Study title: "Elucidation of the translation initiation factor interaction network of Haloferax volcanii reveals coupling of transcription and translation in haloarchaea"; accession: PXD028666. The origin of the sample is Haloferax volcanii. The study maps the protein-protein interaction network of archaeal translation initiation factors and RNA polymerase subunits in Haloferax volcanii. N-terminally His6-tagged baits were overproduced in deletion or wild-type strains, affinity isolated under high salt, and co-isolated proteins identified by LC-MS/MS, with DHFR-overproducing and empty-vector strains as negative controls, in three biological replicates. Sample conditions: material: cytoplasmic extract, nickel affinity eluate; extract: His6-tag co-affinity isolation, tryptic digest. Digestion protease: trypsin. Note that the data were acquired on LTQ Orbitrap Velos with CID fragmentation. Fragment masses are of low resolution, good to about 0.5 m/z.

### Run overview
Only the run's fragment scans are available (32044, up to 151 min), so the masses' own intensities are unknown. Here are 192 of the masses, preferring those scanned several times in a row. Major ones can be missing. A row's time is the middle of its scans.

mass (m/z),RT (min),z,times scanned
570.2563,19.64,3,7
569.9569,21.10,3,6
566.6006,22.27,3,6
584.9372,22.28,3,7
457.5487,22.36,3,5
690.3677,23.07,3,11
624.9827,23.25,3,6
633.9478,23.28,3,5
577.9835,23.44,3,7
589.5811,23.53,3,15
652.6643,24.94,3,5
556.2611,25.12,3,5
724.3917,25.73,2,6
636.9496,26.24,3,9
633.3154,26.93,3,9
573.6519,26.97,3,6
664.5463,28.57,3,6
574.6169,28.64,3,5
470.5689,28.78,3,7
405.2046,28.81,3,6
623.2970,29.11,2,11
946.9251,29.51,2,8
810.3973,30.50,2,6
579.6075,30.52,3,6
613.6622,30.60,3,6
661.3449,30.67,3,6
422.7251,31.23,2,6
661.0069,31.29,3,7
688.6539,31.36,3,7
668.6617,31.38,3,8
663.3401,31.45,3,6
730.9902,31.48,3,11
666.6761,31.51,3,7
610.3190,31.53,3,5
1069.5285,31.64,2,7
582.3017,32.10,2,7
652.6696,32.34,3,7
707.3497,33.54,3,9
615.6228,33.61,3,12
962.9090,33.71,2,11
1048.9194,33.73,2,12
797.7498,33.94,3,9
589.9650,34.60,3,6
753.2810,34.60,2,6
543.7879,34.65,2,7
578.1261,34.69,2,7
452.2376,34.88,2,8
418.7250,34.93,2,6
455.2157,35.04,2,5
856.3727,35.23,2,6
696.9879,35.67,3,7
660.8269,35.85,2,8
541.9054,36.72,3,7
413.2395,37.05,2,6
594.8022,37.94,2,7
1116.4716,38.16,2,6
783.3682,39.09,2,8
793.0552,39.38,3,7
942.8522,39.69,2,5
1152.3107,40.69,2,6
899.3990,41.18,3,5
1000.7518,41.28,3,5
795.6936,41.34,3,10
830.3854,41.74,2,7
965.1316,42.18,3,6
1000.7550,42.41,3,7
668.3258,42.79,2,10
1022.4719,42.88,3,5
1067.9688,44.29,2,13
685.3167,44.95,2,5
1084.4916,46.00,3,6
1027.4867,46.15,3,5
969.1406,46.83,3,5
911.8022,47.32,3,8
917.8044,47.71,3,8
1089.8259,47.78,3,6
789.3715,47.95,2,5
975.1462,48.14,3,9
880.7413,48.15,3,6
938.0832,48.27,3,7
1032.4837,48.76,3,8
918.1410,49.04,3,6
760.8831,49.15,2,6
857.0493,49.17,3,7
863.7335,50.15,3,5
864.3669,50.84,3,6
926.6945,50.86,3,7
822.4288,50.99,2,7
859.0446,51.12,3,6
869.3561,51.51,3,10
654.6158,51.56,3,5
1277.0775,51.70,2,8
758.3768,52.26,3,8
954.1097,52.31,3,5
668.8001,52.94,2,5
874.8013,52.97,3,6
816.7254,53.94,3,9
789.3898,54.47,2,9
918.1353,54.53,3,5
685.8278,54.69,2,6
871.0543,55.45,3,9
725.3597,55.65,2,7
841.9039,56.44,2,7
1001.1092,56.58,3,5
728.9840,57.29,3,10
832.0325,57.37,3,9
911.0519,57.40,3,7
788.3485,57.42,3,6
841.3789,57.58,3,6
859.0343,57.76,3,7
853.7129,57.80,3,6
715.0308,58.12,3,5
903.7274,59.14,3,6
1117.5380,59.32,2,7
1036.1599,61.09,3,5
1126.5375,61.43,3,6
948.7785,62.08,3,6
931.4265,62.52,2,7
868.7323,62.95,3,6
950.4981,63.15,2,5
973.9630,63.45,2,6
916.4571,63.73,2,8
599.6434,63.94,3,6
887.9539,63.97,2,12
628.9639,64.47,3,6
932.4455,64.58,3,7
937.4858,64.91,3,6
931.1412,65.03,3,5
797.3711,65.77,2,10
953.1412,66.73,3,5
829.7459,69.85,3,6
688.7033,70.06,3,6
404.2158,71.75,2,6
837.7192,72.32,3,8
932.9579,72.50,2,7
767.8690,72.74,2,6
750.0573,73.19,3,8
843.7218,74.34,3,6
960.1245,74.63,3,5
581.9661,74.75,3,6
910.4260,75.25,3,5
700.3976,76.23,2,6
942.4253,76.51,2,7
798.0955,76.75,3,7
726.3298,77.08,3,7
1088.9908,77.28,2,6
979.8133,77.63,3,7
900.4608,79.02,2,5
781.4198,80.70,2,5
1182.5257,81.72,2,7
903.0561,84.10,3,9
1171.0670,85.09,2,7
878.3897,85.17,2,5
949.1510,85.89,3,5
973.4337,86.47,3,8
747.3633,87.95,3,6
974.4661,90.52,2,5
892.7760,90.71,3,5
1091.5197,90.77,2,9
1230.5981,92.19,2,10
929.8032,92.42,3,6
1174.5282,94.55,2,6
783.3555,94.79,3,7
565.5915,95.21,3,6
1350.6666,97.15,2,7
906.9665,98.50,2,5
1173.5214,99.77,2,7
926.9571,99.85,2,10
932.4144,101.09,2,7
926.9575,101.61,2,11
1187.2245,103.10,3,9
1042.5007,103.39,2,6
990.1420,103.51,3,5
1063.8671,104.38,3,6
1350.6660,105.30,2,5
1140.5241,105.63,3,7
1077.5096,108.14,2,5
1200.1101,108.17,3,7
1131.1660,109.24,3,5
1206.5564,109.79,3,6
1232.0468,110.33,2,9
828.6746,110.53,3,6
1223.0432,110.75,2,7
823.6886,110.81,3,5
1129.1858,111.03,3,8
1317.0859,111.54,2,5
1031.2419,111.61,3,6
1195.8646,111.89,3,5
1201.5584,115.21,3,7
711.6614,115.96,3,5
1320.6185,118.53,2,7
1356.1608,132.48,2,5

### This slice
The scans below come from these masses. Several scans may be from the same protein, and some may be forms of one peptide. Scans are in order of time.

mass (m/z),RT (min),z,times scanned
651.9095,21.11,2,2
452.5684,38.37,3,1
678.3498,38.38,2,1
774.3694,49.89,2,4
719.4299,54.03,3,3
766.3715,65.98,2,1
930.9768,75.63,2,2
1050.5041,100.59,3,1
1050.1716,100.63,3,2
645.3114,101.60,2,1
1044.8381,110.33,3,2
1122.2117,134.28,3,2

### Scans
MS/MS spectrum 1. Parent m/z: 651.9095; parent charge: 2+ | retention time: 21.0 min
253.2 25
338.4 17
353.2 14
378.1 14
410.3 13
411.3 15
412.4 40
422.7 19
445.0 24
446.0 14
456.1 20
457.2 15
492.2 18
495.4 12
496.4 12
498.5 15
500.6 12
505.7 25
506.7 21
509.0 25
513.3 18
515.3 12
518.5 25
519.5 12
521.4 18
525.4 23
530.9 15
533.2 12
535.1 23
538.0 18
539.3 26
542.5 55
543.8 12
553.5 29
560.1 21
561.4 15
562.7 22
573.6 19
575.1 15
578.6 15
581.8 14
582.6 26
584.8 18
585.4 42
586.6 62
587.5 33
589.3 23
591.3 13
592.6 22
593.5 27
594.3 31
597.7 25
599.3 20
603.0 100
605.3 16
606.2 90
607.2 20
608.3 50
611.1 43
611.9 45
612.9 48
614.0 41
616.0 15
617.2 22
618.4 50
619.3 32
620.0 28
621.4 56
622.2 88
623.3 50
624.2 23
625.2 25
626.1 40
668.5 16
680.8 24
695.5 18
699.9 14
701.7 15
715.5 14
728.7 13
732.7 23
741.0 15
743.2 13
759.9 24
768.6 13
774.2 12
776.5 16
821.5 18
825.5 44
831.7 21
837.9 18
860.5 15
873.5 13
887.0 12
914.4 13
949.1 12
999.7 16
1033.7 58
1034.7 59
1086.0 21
Fragment matches: 539.3: y4, 695.5: y6, 412.4: y7^2, 1033.7: y9, 608.3: b5, 253.2: b2-NH3
Suggested sequence: IRPLKGVHQVR
Posterior probability: 0.90
From: Putative nickel-responsive regulator (JK351_13300, A0A8T5CPX6)

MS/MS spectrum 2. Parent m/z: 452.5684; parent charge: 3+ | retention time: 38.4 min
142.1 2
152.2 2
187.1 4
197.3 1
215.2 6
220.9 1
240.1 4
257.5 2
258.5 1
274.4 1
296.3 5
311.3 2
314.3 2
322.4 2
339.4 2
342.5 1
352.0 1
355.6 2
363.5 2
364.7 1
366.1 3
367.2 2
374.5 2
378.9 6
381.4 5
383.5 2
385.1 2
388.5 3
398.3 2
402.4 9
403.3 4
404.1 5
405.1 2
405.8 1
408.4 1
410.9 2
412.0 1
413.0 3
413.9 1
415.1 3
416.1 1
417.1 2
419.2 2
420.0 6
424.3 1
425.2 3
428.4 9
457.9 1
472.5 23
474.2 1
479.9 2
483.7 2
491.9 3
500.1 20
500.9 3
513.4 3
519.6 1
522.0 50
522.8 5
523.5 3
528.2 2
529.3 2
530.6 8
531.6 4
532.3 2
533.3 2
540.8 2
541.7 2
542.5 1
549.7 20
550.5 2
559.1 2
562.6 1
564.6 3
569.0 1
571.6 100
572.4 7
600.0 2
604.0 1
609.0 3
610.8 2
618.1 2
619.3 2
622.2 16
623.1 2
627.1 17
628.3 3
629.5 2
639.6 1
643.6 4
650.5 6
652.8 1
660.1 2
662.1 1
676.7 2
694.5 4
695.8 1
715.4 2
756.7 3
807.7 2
Fragment matches: 628.3: y6, 472.5: y9^2, 522.0: y10^2, 571.6: y11^2, 622.2: y12^2, 215.2: b2, 528.2: b5, 187.1: a2
Suggested sequence: LTVVDEAGHATSR
Posterior probability: 0.99
From: PGF-pre-PGF domain-containing protein (JK351_08590, A0A8T5CXH3)

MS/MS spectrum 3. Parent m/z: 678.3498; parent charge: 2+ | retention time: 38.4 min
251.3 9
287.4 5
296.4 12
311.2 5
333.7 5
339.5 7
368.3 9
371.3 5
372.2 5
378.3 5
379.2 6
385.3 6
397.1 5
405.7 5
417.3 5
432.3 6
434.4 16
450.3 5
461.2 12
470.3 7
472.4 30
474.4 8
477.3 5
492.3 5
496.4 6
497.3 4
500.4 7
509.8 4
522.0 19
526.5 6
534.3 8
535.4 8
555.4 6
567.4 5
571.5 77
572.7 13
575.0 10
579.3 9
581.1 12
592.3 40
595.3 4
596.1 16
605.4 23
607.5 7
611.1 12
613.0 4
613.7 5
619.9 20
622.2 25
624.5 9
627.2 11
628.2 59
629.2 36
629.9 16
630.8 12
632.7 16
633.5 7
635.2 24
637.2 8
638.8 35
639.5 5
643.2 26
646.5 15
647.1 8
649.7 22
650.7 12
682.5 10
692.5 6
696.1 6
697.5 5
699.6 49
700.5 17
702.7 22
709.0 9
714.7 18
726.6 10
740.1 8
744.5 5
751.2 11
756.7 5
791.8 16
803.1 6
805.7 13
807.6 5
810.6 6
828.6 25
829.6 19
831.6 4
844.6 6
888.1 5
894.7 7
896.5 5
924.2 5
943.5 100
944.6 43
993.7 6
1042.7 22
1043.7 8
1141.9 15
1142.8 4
The same neutral mass as scan 2, in a different charge state and at about the same time. Recurring here: that scan's y6, y9^2, y10^2 and y12^2.
Fragment matches: 434.4: y4, 571.5: y5, 628.2: y6, 699.6: y7, 828.6: y8, 943.5: y9, 472.4: y9^2, 1042.7: y10, 522.0: y10^2, 1141.9: y11, 622.2: y12^2, 993.7: b10, 417.3: y4-NH3, 682.5: y7-NH3, 810.6: y8-H2O, 296.4: b3-H2O, 639.5: b6-H2O, 500.4: a5, 572.7: y5 M+1, 700.5: y7 M+1, 944.6: y9 M+1, 1043.7: y10 M+1, 1142.8: y11 M+1
Suggested sequence: LTVVDEAGHATSR
Posterior probability: 0.99
From: PGF-pre-PGF domain-containing protein (JK351_08590, A0A8T5CXH3)

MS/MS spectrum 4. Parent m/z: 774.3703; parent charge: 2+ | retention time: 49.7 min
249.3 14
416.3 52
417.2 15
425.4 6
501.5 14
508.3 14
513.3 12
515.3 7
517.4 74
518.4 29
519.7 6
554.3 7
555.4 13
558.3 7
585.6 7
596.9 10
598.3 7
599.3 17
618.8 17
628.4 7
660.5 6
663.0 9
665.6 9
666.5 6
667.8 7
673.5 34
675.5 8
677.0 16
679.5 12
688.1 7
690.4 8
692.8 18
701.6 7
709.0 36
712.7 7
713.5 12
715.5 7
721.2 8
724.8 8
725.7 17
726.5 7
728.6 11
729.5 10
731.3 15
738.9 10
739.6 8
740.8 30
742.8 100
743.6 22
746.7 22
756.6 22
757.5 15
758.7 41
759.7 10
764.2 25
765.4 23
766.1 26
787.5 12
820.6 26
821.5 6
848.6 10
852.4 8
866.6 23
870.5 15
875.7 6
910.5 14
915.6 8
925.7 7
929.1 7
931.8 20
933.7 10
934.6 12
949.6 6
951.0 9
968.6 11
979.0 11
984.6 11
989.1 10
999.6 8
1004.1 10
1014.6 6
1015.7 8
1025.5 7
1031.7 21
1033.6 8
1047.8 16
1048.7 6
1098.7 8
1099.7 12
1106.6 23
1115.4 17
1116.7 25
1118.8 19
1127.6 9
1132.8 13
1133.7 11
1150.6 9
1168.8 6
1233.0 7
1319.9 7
Fragment matches: 416.3: y4, 517.4: y5, 673.5: y7, 820.6: y8, 933.7: y9, 1047.8: y10, 1118.8: y11, 1319.9: y13, 660.5: y13^2, 709.0: y14^2, 501.5: b5, 728.6: b7, 875.7: b8, 1031.7: b10, 598.3: b6-NH3, 1014.6: b10-NH3, 417.2: y4 M+1, 518.4: y5 M+1, 821.5: y8 M+1, 1048.7: y10 M+1
Suggested sequence: MPSNANIM(ox)GVTPGSR
Posterior probability: 0.99
From: PGF-pre-PGF domain-containing protein (JK351_08590, A0A8T5CXH3)

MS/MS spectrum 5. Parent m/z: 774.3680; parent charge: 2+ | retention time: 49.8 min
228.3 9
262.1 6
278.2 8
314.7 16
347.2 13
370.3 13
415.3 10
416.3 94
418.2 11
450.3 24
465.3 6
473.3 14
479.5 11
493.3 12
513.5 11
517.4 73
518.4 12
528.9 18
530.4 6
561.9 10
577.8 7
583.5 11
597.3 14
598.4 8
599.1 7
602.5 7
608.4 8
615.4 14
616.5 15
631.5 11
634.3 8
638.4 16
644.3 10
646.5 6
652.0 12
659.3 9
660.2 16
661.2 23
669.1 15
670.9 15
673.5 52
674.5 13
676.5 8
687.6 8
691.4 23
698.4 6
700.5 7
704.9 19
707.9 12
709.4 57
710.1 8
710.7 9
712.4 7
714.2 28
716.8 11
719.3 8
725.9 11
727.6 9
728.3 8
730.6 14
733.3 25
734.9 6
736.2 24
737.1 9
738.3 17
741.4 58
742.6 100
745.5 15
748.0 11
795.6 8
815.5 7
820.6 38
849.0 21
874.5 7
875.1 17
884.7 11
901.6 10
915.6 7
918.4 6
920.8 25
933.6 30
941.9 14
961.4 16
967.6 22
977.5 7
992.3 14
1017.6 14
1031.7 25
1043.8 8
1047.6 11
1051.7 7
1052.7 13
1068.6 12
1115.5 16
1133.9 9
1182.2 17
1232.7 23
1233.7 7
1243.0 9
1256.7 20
The same precursor as scan 4 and at about the same time. Shared peaks include that scan's y4, y5, y7, y8, y9 and y10.
Fragment matches: 416.3: y4, 517.4: y5, 616.5: y6, 673.5: y7, 820.6: y8, 933.6: y9, 1047.6: y10, 1232.7: y12, 615.4: b6, 597.3: b6-H2O, 1115.5: b11-NH3, 473.3: a5, 518.4: y5 M+1, 674.5: y7 M+1, 1233.7: y12 M+1
Suggested sequence: MPSNANIM(ox)GVTPGSR
Posterior probability: 0.99
From: PGF-pre-PGF domain-containing protein (JK351_08590, A0A8T5CXH3)

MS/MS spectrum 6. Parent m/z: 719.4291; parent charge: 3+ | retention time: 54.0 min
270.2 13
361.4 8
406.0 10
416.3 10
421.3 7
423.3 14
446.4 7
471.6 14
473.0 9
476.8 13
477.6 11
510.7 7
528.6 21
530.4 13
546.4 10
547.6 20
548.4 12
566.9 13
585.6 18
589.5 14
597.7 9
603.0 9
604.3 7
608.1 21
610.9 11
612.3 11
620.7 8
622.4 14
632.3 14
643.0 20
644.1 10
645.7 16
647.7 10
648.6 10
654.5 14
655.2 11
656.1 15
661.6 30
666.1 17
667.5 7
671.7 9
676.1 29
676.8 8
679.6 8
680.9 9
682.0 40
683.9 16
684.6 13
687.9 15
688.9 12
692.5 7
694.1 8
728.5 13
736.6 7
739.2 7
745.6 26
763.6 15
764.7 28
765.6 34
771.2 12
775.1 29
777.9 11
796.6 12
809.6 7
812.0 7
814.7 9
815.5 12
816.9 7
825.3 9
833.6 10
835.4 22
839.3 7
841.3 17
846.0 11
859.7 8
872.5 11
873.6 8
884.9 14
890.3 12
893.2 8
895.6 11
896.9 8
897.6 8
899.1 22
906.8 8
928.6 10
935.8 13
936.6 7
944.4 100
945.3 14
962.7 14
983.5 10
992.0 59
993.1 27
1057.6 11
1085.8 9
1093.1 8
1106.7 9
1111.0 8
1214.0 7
Fragment matches: 361.4: y3, 872.5: y8, 775.1: y14^2, 895.6: y16^2, 944.4: y17^2, 682.0: y18^3, 270.2: b2, 643.0: b11^2, 992.0: b18^2, 873.6: y8 M+1
Suggested sequence: IRPLKGVHQVRLAVVEADR
Posterior probability: 0.99
From: Putative nickel-responsive regulator (JK351_13300, A0A8T5CPX6)

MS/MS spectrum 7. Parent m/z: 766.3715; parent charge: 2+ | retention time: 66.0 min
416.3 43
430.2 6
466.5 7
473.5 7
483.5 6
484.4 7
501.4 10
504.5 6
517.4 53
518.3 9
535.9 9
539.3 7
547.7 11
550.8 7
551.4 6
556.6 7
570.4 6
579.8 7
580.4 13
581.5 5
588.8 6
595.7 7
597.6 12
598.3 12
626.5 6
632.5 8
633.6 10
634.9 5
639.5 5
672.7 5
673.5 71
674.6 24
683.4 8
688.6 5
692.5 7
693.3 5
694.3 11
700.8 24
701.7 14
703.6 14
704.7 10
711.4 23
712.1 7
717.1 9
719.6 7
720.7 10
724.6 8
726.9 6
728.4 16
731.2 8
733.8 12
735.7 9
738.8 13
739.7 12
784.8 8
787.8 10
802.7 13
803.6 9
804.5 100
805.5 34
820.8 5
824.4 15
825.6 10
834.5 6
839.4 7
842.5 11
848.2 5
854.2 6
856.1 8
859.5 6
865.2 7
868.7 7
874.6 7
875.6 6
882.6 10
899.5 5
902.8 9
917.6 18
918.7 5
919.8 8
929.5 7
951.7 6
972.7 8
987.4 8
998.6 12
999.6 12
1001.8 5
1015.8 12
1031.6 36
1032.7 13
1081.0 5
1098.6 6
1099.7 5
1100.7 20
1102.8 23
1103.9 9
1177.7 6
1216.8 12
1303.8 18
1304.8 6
Relative to scan 5, this peptide measures about 15.99 Da lighter. Shared peaks include scan 5's y4, y5 and y7. Moved by the same mass: scan 5's y8 to 804.5, y9 to 917.6, y10 to 1031.6, y12 to 1216.8.
Fragment matches: 416.3: y4, 517.4: y5, 673.5: y7, 804.5: y8, 917.6: y9, 1031.6: y10, 1102.8: y11, 1216.8: y12, 1303.8: y13, 501.4: b5, 728.4: b7, 859.5: b8, 484.4: b5-NH3, 598.3: b6-NH3, 711.4: b7-NH3, 842.5: b8-NH3, 899.5: b9-NH3, 998.6: b10-NH3, 1098.6: b11-H2O, 518.3: y5 M+1, 674.6: y7 M+1, 805.5: y8 M+1, 918.7: y9 M+1, 1032.7: y10 M+1, 1103.9: y11 M+1, 1304.8: y13 M+1
Suggested sequence: MPSNANIMGVTPGSR
Posterior probability: 0.99
From: PGF-pre-PGF domain-containing protein (JK351_08590, A0A8T5CXH3)

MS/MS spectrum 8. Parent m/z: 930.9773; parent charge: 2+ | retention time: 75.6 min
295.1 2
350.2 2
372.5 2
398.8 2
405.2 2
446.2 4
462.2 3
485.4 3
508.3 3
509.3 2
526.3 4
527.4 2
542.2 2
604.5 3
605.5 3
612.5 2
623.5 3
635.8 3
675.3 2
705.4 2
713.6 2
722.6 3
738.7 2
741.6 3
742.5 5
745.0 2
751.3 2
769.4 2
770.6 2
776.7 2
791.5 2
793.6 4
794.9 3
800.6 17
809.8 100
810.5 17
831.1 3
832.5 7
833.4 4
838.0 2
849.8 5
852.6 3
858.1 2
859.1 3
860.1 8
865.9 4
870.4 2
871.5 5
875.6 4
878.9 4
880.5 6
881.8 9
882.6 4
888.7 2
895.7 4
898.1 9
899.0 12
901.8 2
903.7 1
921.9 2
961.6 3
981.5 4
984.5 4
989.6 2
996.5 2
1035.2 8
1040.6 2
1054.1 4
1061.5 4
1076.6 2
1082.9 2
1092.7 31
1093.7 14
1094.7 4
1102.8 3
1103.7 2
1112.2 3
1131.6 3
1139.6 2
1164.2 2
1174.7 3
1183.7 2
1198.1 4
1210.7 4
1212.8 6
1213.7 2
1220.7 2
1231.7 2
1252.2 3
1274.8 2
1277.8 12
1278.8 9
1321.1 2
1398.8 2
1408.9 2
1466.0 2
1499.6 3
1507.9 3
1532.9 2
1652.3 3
Fragment matches: 722.6: y6, 880.5: y8, 1092.7: y10, 1277.8: y12, 809.8: y16^2, 859.1: y17^2, 485.4: b6, 769.4: b9, 981.5: b11, 1139.6: b13, 800.6: y16-H2O^2, 1210.7: a14, 1093.7: y10 M+1, 1278.8: y12 M+1
Suggested sequence: SGVPGSVGQPDGTVVSYVR
Posterior probability: 0.99
From: PGF-pre-PGF domain-containing protein (JK351_08590, A0A8T5CXH3)

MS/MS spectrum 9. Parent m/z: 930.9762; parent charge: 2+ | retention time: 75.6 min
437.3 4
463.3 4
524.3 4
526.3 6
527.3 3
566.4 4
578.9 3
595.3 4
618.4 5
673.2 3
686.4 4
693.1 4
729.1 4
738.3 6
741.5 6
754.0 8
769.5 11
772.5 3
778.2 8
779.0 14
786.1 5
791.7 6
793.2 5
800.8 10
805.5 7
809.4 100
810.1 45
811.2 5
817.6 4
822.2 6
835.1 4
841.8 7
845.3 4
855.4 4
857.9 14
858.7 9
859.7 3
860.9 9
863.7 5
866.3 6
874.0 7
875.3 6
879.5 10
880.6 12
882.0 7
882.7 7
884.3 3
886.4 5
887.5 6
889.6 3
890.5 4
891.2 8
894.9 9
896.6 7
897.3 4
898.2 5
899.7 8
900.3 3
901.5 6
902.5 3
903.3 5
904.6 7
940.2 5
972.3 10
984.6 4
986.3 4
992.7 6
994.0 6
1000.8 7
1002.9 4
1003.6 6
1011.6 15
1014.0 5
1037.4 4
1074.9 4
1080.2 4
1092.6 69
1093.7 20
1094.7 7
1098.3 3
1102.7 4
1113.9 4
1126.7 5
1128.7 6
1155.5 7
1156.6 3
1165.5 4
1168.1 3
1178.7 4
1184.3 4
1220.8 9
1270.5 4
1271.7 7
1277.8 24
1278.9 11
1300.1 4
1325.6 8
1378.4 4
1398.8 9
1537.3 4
Same precursor as scan 8 and at about the same time. The peaks in common include that scan's b9, y8, y10, y12 and y16^2.
Fragment matches: 437.3: y3, 880.6: y8, 1092.6: y10, 1220.8: y11, 1277.8: y12, 809.4: y16^2, 769.5: b9, 566.4: b7-H2O, 741.5: a9, 1093.7: y10 M+1, 1278.9: y12 M+1
Suggested sequence: SGVPGSVGQPDGTVVSYVR
Posterior probability: 0.99
From: PGF-pre-PGF domain-containing protein (JK351_08590, A0A8T5CXH3)

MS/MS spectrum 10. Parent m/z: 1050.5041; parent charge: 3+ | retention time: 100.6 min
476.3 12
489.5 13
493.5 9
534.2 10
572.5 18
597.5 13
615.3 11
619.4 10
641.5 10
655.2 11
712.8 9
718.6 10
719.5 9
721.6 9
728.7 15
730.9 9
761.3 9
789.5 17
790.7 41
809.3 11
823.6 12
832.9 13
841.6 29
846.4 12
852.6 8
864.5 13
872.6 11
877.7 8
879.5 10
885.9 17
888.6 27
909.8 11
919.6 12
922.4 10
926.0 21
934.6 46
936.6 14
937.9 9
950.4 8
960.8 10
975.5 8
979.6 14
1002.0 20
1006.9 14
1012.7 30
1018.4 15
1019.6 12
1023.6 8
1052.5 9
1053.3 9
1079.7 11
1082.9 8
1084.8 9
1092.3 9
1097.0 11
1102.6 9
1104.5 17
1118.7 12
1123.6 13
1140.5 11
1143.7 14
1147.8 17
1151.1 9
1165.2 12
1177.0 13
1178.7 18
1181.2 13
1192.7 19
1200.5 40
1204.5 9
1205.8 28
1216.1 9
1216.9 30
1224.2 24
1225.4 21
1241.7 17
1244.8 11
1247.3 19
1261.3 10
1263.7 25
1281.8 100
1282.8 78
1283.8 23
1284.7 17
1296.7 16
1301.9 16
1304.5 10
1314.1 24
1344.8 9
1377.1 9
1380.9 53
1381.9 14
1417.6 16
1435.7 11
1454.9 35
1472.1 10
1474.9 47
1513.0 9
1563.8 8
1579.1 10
Fragment matches: 789.5: y9, 936.6: y10, 1281.8: y13, 1380.9: y14, 1474.9: y27^2, 572.5: b5, 979.6: b8, 1241.7: b10, 1454.9: b12, 934.6: b16^2, 1224.2: b21^2, 1282.8: y13 M+1, 1381.9: y14 M+1
Suggested sequence: SLEKNPM(ox)YVYNVGQEVPFTFSGSSAGAPR as its M+1 isotope
Posterior probability: 0.35
Competing matches: SLEKNPM(ox)YVYNVGQ(deam)EVPFTFSGSSAGAPR (0.10); SLEKNPM(ox)YVYN(deam)VGQEVPFTFSGSSAGAPR (0.10)
From: PGF-pre-PGF domain-containing protein (JK351_08590, A0A8T5CXH3), if the peptide is right

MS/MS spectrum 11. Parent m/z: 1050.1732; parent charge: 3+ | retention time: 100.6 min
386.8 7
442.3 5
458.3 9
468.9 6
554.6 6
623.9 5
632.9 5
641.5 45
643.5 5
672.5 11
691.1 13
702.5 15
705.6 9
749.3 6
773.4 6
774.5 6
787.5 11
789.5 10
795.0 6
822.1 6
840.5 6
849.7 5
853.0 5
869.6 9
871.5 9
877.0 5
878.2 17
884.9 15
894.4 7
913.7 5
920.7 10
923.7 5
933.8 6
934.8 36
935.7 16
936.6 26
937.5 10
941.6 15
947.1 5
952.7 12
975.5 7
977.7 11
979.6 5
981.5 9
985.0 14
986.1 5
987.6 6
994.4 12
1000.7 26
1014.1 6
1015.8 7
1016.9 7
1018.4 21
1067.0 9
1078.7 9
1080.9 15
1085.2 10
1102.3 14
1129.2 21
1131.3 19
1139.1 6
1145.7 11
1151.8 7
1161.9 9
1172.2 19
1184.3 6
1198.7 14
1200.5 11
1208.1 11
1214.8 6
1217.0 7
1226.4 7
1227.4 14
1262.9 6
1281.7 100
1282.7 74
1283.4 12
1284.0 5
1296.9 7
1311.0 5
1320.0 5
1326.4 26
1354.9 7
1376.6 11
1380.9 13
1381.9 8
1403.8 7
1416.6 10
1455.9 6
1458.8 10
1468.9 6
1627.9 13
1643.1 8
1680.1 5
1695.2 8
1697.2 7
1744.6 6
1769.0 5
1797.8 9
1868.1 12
Fragment matches: 702.5: y8, 789.5: y9, 936.6: y10, 468.9: y10^2, 1281.7: y13, 1380.9: y14, 691.1: y14^2, 458.3: b4, 979.6: b8, 1078.7: b9, 1769.0: b15, 884.9: b15^2, 1868.1: b16, 934.8: b16^2, 1403.8: b26^2, 641.5: y13^2 or a6, 937.5: y10 M+1, 1282.7: y13 M+1, 1381.9: y14 M+1
Suggested sequence: SLEKNPM(ox)YVYNVGQEVPFTFSGSSAGAPR
Posterior probability: 0.90
From: PGF-pre-PGF domain-containing protein (JK351_08590, A0A8T5CXH3)

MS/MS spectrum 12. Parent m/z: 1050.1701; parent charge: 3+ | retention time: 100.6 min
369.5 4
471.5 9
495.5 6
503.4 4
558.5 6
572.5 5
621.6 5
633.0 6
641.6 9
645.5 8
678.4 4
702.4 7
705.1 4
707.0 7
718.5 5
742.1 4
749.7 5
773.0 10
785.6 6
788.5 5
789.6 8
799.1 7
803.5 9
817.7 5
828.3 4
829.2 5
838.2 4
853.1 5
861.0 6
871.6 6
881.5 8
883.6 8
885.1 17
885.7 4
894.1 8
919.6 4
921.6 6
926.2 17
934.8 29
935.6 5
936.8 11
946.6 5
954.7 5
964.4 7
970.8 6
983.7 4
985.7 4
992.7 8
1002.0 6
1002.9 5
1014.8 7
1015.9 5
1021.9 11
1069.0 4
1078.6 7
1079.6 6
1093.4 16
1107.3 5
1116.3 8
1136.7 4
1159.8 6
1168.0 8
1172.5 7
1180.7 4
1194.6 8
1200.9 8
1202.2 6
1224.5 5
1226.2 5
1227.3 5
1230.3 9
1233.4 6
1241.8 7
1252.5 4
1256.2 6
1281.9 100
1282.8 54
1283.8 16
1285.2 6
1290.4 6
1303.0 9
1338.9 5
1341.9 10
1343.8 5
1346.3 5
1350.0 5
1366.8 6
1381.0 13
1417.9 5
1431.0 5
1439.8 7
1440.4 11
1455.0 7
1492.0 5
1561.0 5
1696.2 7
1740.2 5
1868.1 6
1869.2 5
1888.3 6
Same precursor as scan 11 and at about the same time. The peaks in common include that scan's b9, b15^2, b16, b16^2, y9, y10, y13 and y14.
Fragment matches: 471.5: y5, 558.5: y6, 645.5: y7, 789.6: y9, 936.8: y10, 1281.9: y13, 1381.0: y14, 954.7: y19^2, 1346.3: y25^2, 572.5: b5, 1078.6: b9, 1241.8: b10, 1455.0: b12, 885.1: b15^2, 1868.1: b16, 934.8: b16^2, 1107.3: b19^2, 641.6: y13^2 or a6, 1282.8: y13 M+1, 1869.2: b16 M+1
Suggested sequence: SLEKNPM(ox)YVYNVGQEVPFTFSGSSAGAPR
Posterior probability: 0.99
From: PGF-pre-PGF domain-containing protein (JK351_08590, A0A8T5CXH3)

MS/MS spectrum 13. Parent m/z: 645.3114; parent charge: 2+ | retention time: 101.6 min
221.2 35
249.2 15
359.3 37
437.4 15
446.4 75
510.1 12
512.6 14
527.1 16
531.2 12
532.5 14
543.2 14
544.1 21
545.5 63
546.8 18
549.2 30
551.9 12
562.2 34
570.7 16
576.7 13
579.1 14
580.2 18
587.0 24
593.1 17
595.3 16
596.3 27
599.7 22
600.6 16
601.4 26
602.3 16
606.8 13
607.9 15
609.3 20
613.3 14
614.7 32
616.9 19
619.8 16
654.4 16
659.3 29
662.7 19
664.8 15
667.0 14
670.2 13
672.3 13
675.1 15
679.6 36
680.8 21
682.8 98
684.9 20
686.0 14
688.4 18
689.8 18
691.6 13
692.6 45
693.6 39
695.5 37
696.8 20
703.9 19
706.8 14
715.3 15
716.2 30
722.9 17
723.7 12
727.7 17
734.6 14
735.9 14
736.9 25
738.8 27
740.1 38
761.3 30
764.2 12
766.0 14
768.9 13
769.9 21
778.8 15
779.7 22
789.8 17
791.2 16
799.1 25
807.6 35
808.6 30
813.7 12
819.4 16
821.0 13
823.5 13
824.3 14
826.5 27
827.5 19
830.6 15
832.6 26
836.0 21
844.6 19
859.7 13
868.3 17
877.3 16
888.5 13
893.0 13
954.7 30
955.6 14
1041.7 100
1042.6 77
Fragment matches: 359.3: y3, 446.4: y4, 545.5: y5, 692.6: y6, 807.6: y7, 954.7: y8, 1041.7: y9, 249.2: b2, 844.6: b7, 826.5: b7-H2O, 221.2: a2, 955.6: y8 M+1, 1042.6: y9 M+1
Suggested sequence: TFSFDFVSSPR
Posterior probability: 0.99
From: PGF-pre-PGF domain-containing protein (JK351_08590, A0A8T5CXH3)

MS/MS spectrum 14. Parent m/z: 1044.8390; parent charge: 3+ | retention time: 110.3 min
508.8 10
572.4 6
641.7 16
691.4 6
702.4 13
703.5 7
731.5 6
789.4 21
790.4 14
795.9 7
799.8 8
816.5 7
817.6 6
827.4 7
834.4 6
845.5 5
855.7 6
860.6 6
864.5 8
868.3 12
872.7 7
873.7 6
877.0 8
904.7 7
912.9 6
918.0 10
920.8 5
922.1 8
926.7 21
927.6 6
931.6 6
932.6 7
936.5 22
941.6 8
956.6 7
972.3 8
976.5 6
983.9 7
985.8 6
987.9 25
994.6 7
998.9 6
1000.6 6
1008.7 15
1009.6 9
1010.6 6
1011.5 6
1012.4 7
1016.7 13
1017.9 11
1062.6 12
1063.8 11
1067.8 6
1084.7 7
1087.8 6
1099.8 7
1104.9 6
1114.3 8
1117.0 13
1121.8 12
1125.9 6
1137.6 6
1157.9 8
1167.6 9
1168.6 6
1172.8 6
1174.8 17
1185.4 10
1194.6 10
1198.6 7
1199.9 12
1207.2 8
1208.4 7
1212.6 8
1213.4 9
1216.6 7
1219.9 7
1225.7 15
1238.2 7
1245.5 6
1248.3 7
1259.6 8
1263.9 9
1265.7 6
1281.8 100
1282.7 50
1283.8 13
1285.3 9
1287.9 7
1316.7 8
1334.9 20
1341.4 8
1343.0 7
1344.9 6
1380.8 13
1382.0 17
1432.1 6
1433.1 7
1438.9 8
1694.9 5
Against scan 12, this peptide measures about 15.99 Da lighter. Recurring here: that scan's b5, y9, y10, y13 and y14. Moved by the same mass, divided by the ion's charge: that scan's b9 to 1062.6, b10 to 1225.7, b12 to 1438.9, b15^2 to 877.0, b16^2 to 926.7.
Fragment matches: 702.4: y8, 789.4: y9, 936.5: y10, 1281.8: y13, 1380.8: y14, 1694.9: y17, 572.4: b5, 1062.6: b9, 1225.7: b10, 1438.9: b12, 877.0: b15^2, 926.7: b16^2, 1172.8: b20^2, 1207.2: b21-H2O^2, 703.5: y8 M+1, 790.4: y9 M+1, 1282.7: y13 M+1
Suggested sequence: SLEKNPMYVYNVGQEVPFTFSGSSAGAPR
Posterior probability: 0.90
From: PGF-pre-PGF domain-containing protein (JK351_08590, A0A8T5CXH3)

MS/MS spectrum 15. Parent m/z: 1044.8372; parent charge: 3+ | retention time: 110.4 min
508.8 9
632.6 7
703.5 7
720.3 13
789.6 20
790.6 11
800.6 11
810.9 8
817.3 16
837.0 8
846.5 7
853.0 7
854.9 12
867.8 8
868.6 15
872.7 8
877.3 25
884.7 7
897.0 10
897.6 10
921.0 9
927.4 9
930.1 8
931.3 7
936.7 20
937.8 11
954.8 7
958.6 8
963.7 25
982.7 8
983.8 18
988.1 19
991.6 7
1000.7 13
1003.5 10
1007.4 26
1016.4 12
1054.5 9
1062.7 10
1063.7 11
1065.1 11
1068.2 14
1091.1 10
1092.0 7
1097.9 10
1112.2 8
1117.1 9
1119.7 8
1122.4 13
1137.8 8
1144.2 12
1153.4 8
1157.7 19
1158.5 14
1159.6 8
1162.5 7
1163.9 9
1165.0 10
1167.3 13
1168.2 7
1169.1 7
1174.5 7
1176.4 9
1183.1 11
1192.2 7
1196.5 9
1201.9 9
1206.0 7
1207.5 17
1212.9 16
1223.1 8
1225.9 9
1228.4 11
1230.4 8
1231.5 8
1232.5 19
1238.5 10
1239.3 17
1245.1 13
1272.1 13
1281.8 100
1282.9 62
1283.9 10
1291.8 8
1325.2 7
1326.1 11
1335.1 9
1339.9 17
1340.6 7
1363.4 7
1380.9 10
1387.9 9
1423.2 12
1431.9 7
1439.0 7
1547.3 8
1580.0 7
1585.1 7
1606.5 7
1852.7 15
The same precursor as scan 14 and at about the same time. The peaks in common include that scan's b9, b10, b12, b15^2, y9, y10, y13 and y14.
Fragment matches: 789.6: y9, 936.7: y10, 1281.8: y13, 1380.9: y14, 897.6: y18^2, 954.8: y19^2, 1167.3: y22^2, 800.6: b7, 963.7: b8, 1062.7: b9, 1225.9: b10, 1339.9: b11, 1439.0: b12, 720.3: b12^2, 877.3: b15^2, 1163.9: b20-H2O^2, 1207.5: b21-H2O^2, 790.6: y9 M+1, 937.8: y10 M+1, 1282.9: y13 M+1
Suggested sequence: SLEKNPMYVYNVGQEVPFTFSGSSAGAPR
Posterior probability: 0.90
From: PGF-pre-PGF domain-containing protein (JK351_08590, A0A8T5CXH3)

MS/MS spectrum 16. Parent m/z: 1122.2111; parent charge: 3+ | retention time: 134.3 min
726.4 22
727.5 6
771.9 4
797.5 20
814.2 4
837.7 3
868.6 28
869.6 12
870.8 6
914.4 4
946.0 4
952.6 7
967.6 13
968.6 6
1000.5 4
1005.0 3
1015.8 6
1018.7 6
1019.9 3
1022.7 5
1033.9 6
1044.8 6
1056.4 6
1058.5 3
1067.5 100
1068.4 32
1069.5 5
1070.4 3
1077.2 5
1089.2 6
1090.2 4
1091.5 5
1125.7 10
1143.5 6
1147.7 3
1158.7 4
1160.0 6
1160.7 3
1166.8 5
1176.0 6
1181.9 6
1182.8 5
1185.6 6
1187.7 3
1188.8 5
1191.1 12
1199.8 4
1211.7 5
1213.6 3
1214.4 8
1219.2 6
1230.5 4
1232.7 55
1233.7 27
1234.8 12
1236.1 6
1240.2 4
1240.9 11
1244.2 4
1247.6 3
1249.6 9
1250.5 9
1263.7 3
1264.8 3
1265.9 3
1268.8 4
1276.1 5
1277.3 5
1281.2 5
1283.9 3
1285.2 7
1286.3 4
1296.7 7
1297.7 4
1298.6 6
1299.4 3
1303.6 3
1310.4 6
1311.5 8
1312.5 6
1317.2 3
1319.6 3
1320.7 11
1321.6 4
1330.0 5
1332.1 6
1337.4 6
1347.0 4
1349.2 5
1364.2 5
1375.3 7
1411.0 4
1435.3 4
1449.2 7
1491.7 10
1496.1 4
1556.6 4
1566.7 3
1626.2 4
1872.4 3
Fragment matches: 726.4: y6, 797.5: y7, 868.6: y8, 967.6: y9, 1296.7: y12, 1411.0: y26^2, 1232.7: b11, 1199.8: b22^2, 1249.6: b23^2, 1320.7: b25^2, 1311.5: b25-H2O^2, 1191.1: b22-H2O^2 or b22-NH3^2, 727.5: y6 M+1, 869.6: y8 M+1, 968.6: y9 M+1, 1233.7: b11 M+1, 1297.7: y12 M+1
Suggested sequence: SQDVDRMSVTLPPSLLSELDDVVAAGEYDSR
Posterior probability: 0.90
From: Putative nickel-responsive regulator (JK351_13300, A0A8T5CPX6)

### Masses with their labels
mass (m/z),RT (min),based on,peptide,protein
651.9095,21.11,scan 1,IRPLKGVHQVR,Putative nickel-responsive regulator (A0A8T5CPX6)
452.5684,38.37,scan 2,LTVVDEAGHATSR,PGF-pre-PGF domain-containing protein (A0A8T5CXH3)
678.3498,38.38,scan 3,LTVVDEAGHATSR,PGF-pre-PGF domain-containing protein (A0A8T5CXH3)
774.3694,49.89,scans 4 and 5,MPSNANIM(ox)GVTPGSR,PGF-pre-PGF domain-containing protein (A0A8T5CXH3)
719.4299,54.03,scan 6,IRPLKGVHQVRLAVVEADR,Putative nickel-responsive regulator (A0A8T5CPX6)
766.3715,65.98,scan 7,MPSNANIMGVTPGSR,PGF-pre-PGF domain-containing protein (A0A8T5CXH3)
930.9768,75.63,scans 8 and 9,SGVPGSVGQPDGTVVSYVR,PGF-pre-PGF domain-containing protein (A0A8T5CXH3)
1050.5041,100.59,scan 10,SLEKNPM(ox)YVYNVGQEVPFTFSGSSAGAPR as its M+1 isotope (only a guess),"PGF-pre-PGF domain-containing protein (A0A8T5CXH3), if the peptide is right"
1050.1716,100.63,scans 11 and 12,SLEKNPM(ox)YVYNVGQEVPFTFSGSSAGAPR,PGF-pre-PGF domain-containing protein (A0A8T5CXH3)
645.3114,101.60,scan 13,TFSFDFVSSPR,PGF-pre-PGF domain-containing protein (A0A8T5CXH3)
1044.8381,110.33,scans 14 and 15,SLEKNPMYVYNVGQEVPFTFSGSSAGAPR,PGF-pre-PGF domain-containing protein (A0A8T5CXH3)
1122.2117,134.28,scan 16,SQDVDRMSVTLPPSLLSELDDVVAAGEYDSR,Putative nickel-responsive regulator (A0A8T5CPX6)

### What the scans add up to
- Scans 1, 6 and 16: 3 peptides of Putative nickel-responsive regulator (JK351_13300, A0A8T5CPX6). These scans cover residues 2-32 and 120-138 of its 138 residues.
- Scans 2, 3, 4, 5, 7, 8, 9, 11, 12, 13, 14 and 15: 5 peptides of PGF-pre-PGF domain-containing protein (JK351_08590, A0A8T5CXH3). These scans cover residues 88-116, 293-307, 770-780, 859-871 and 2072-2090 of its 2238 residues. Scan 10 may belong here too.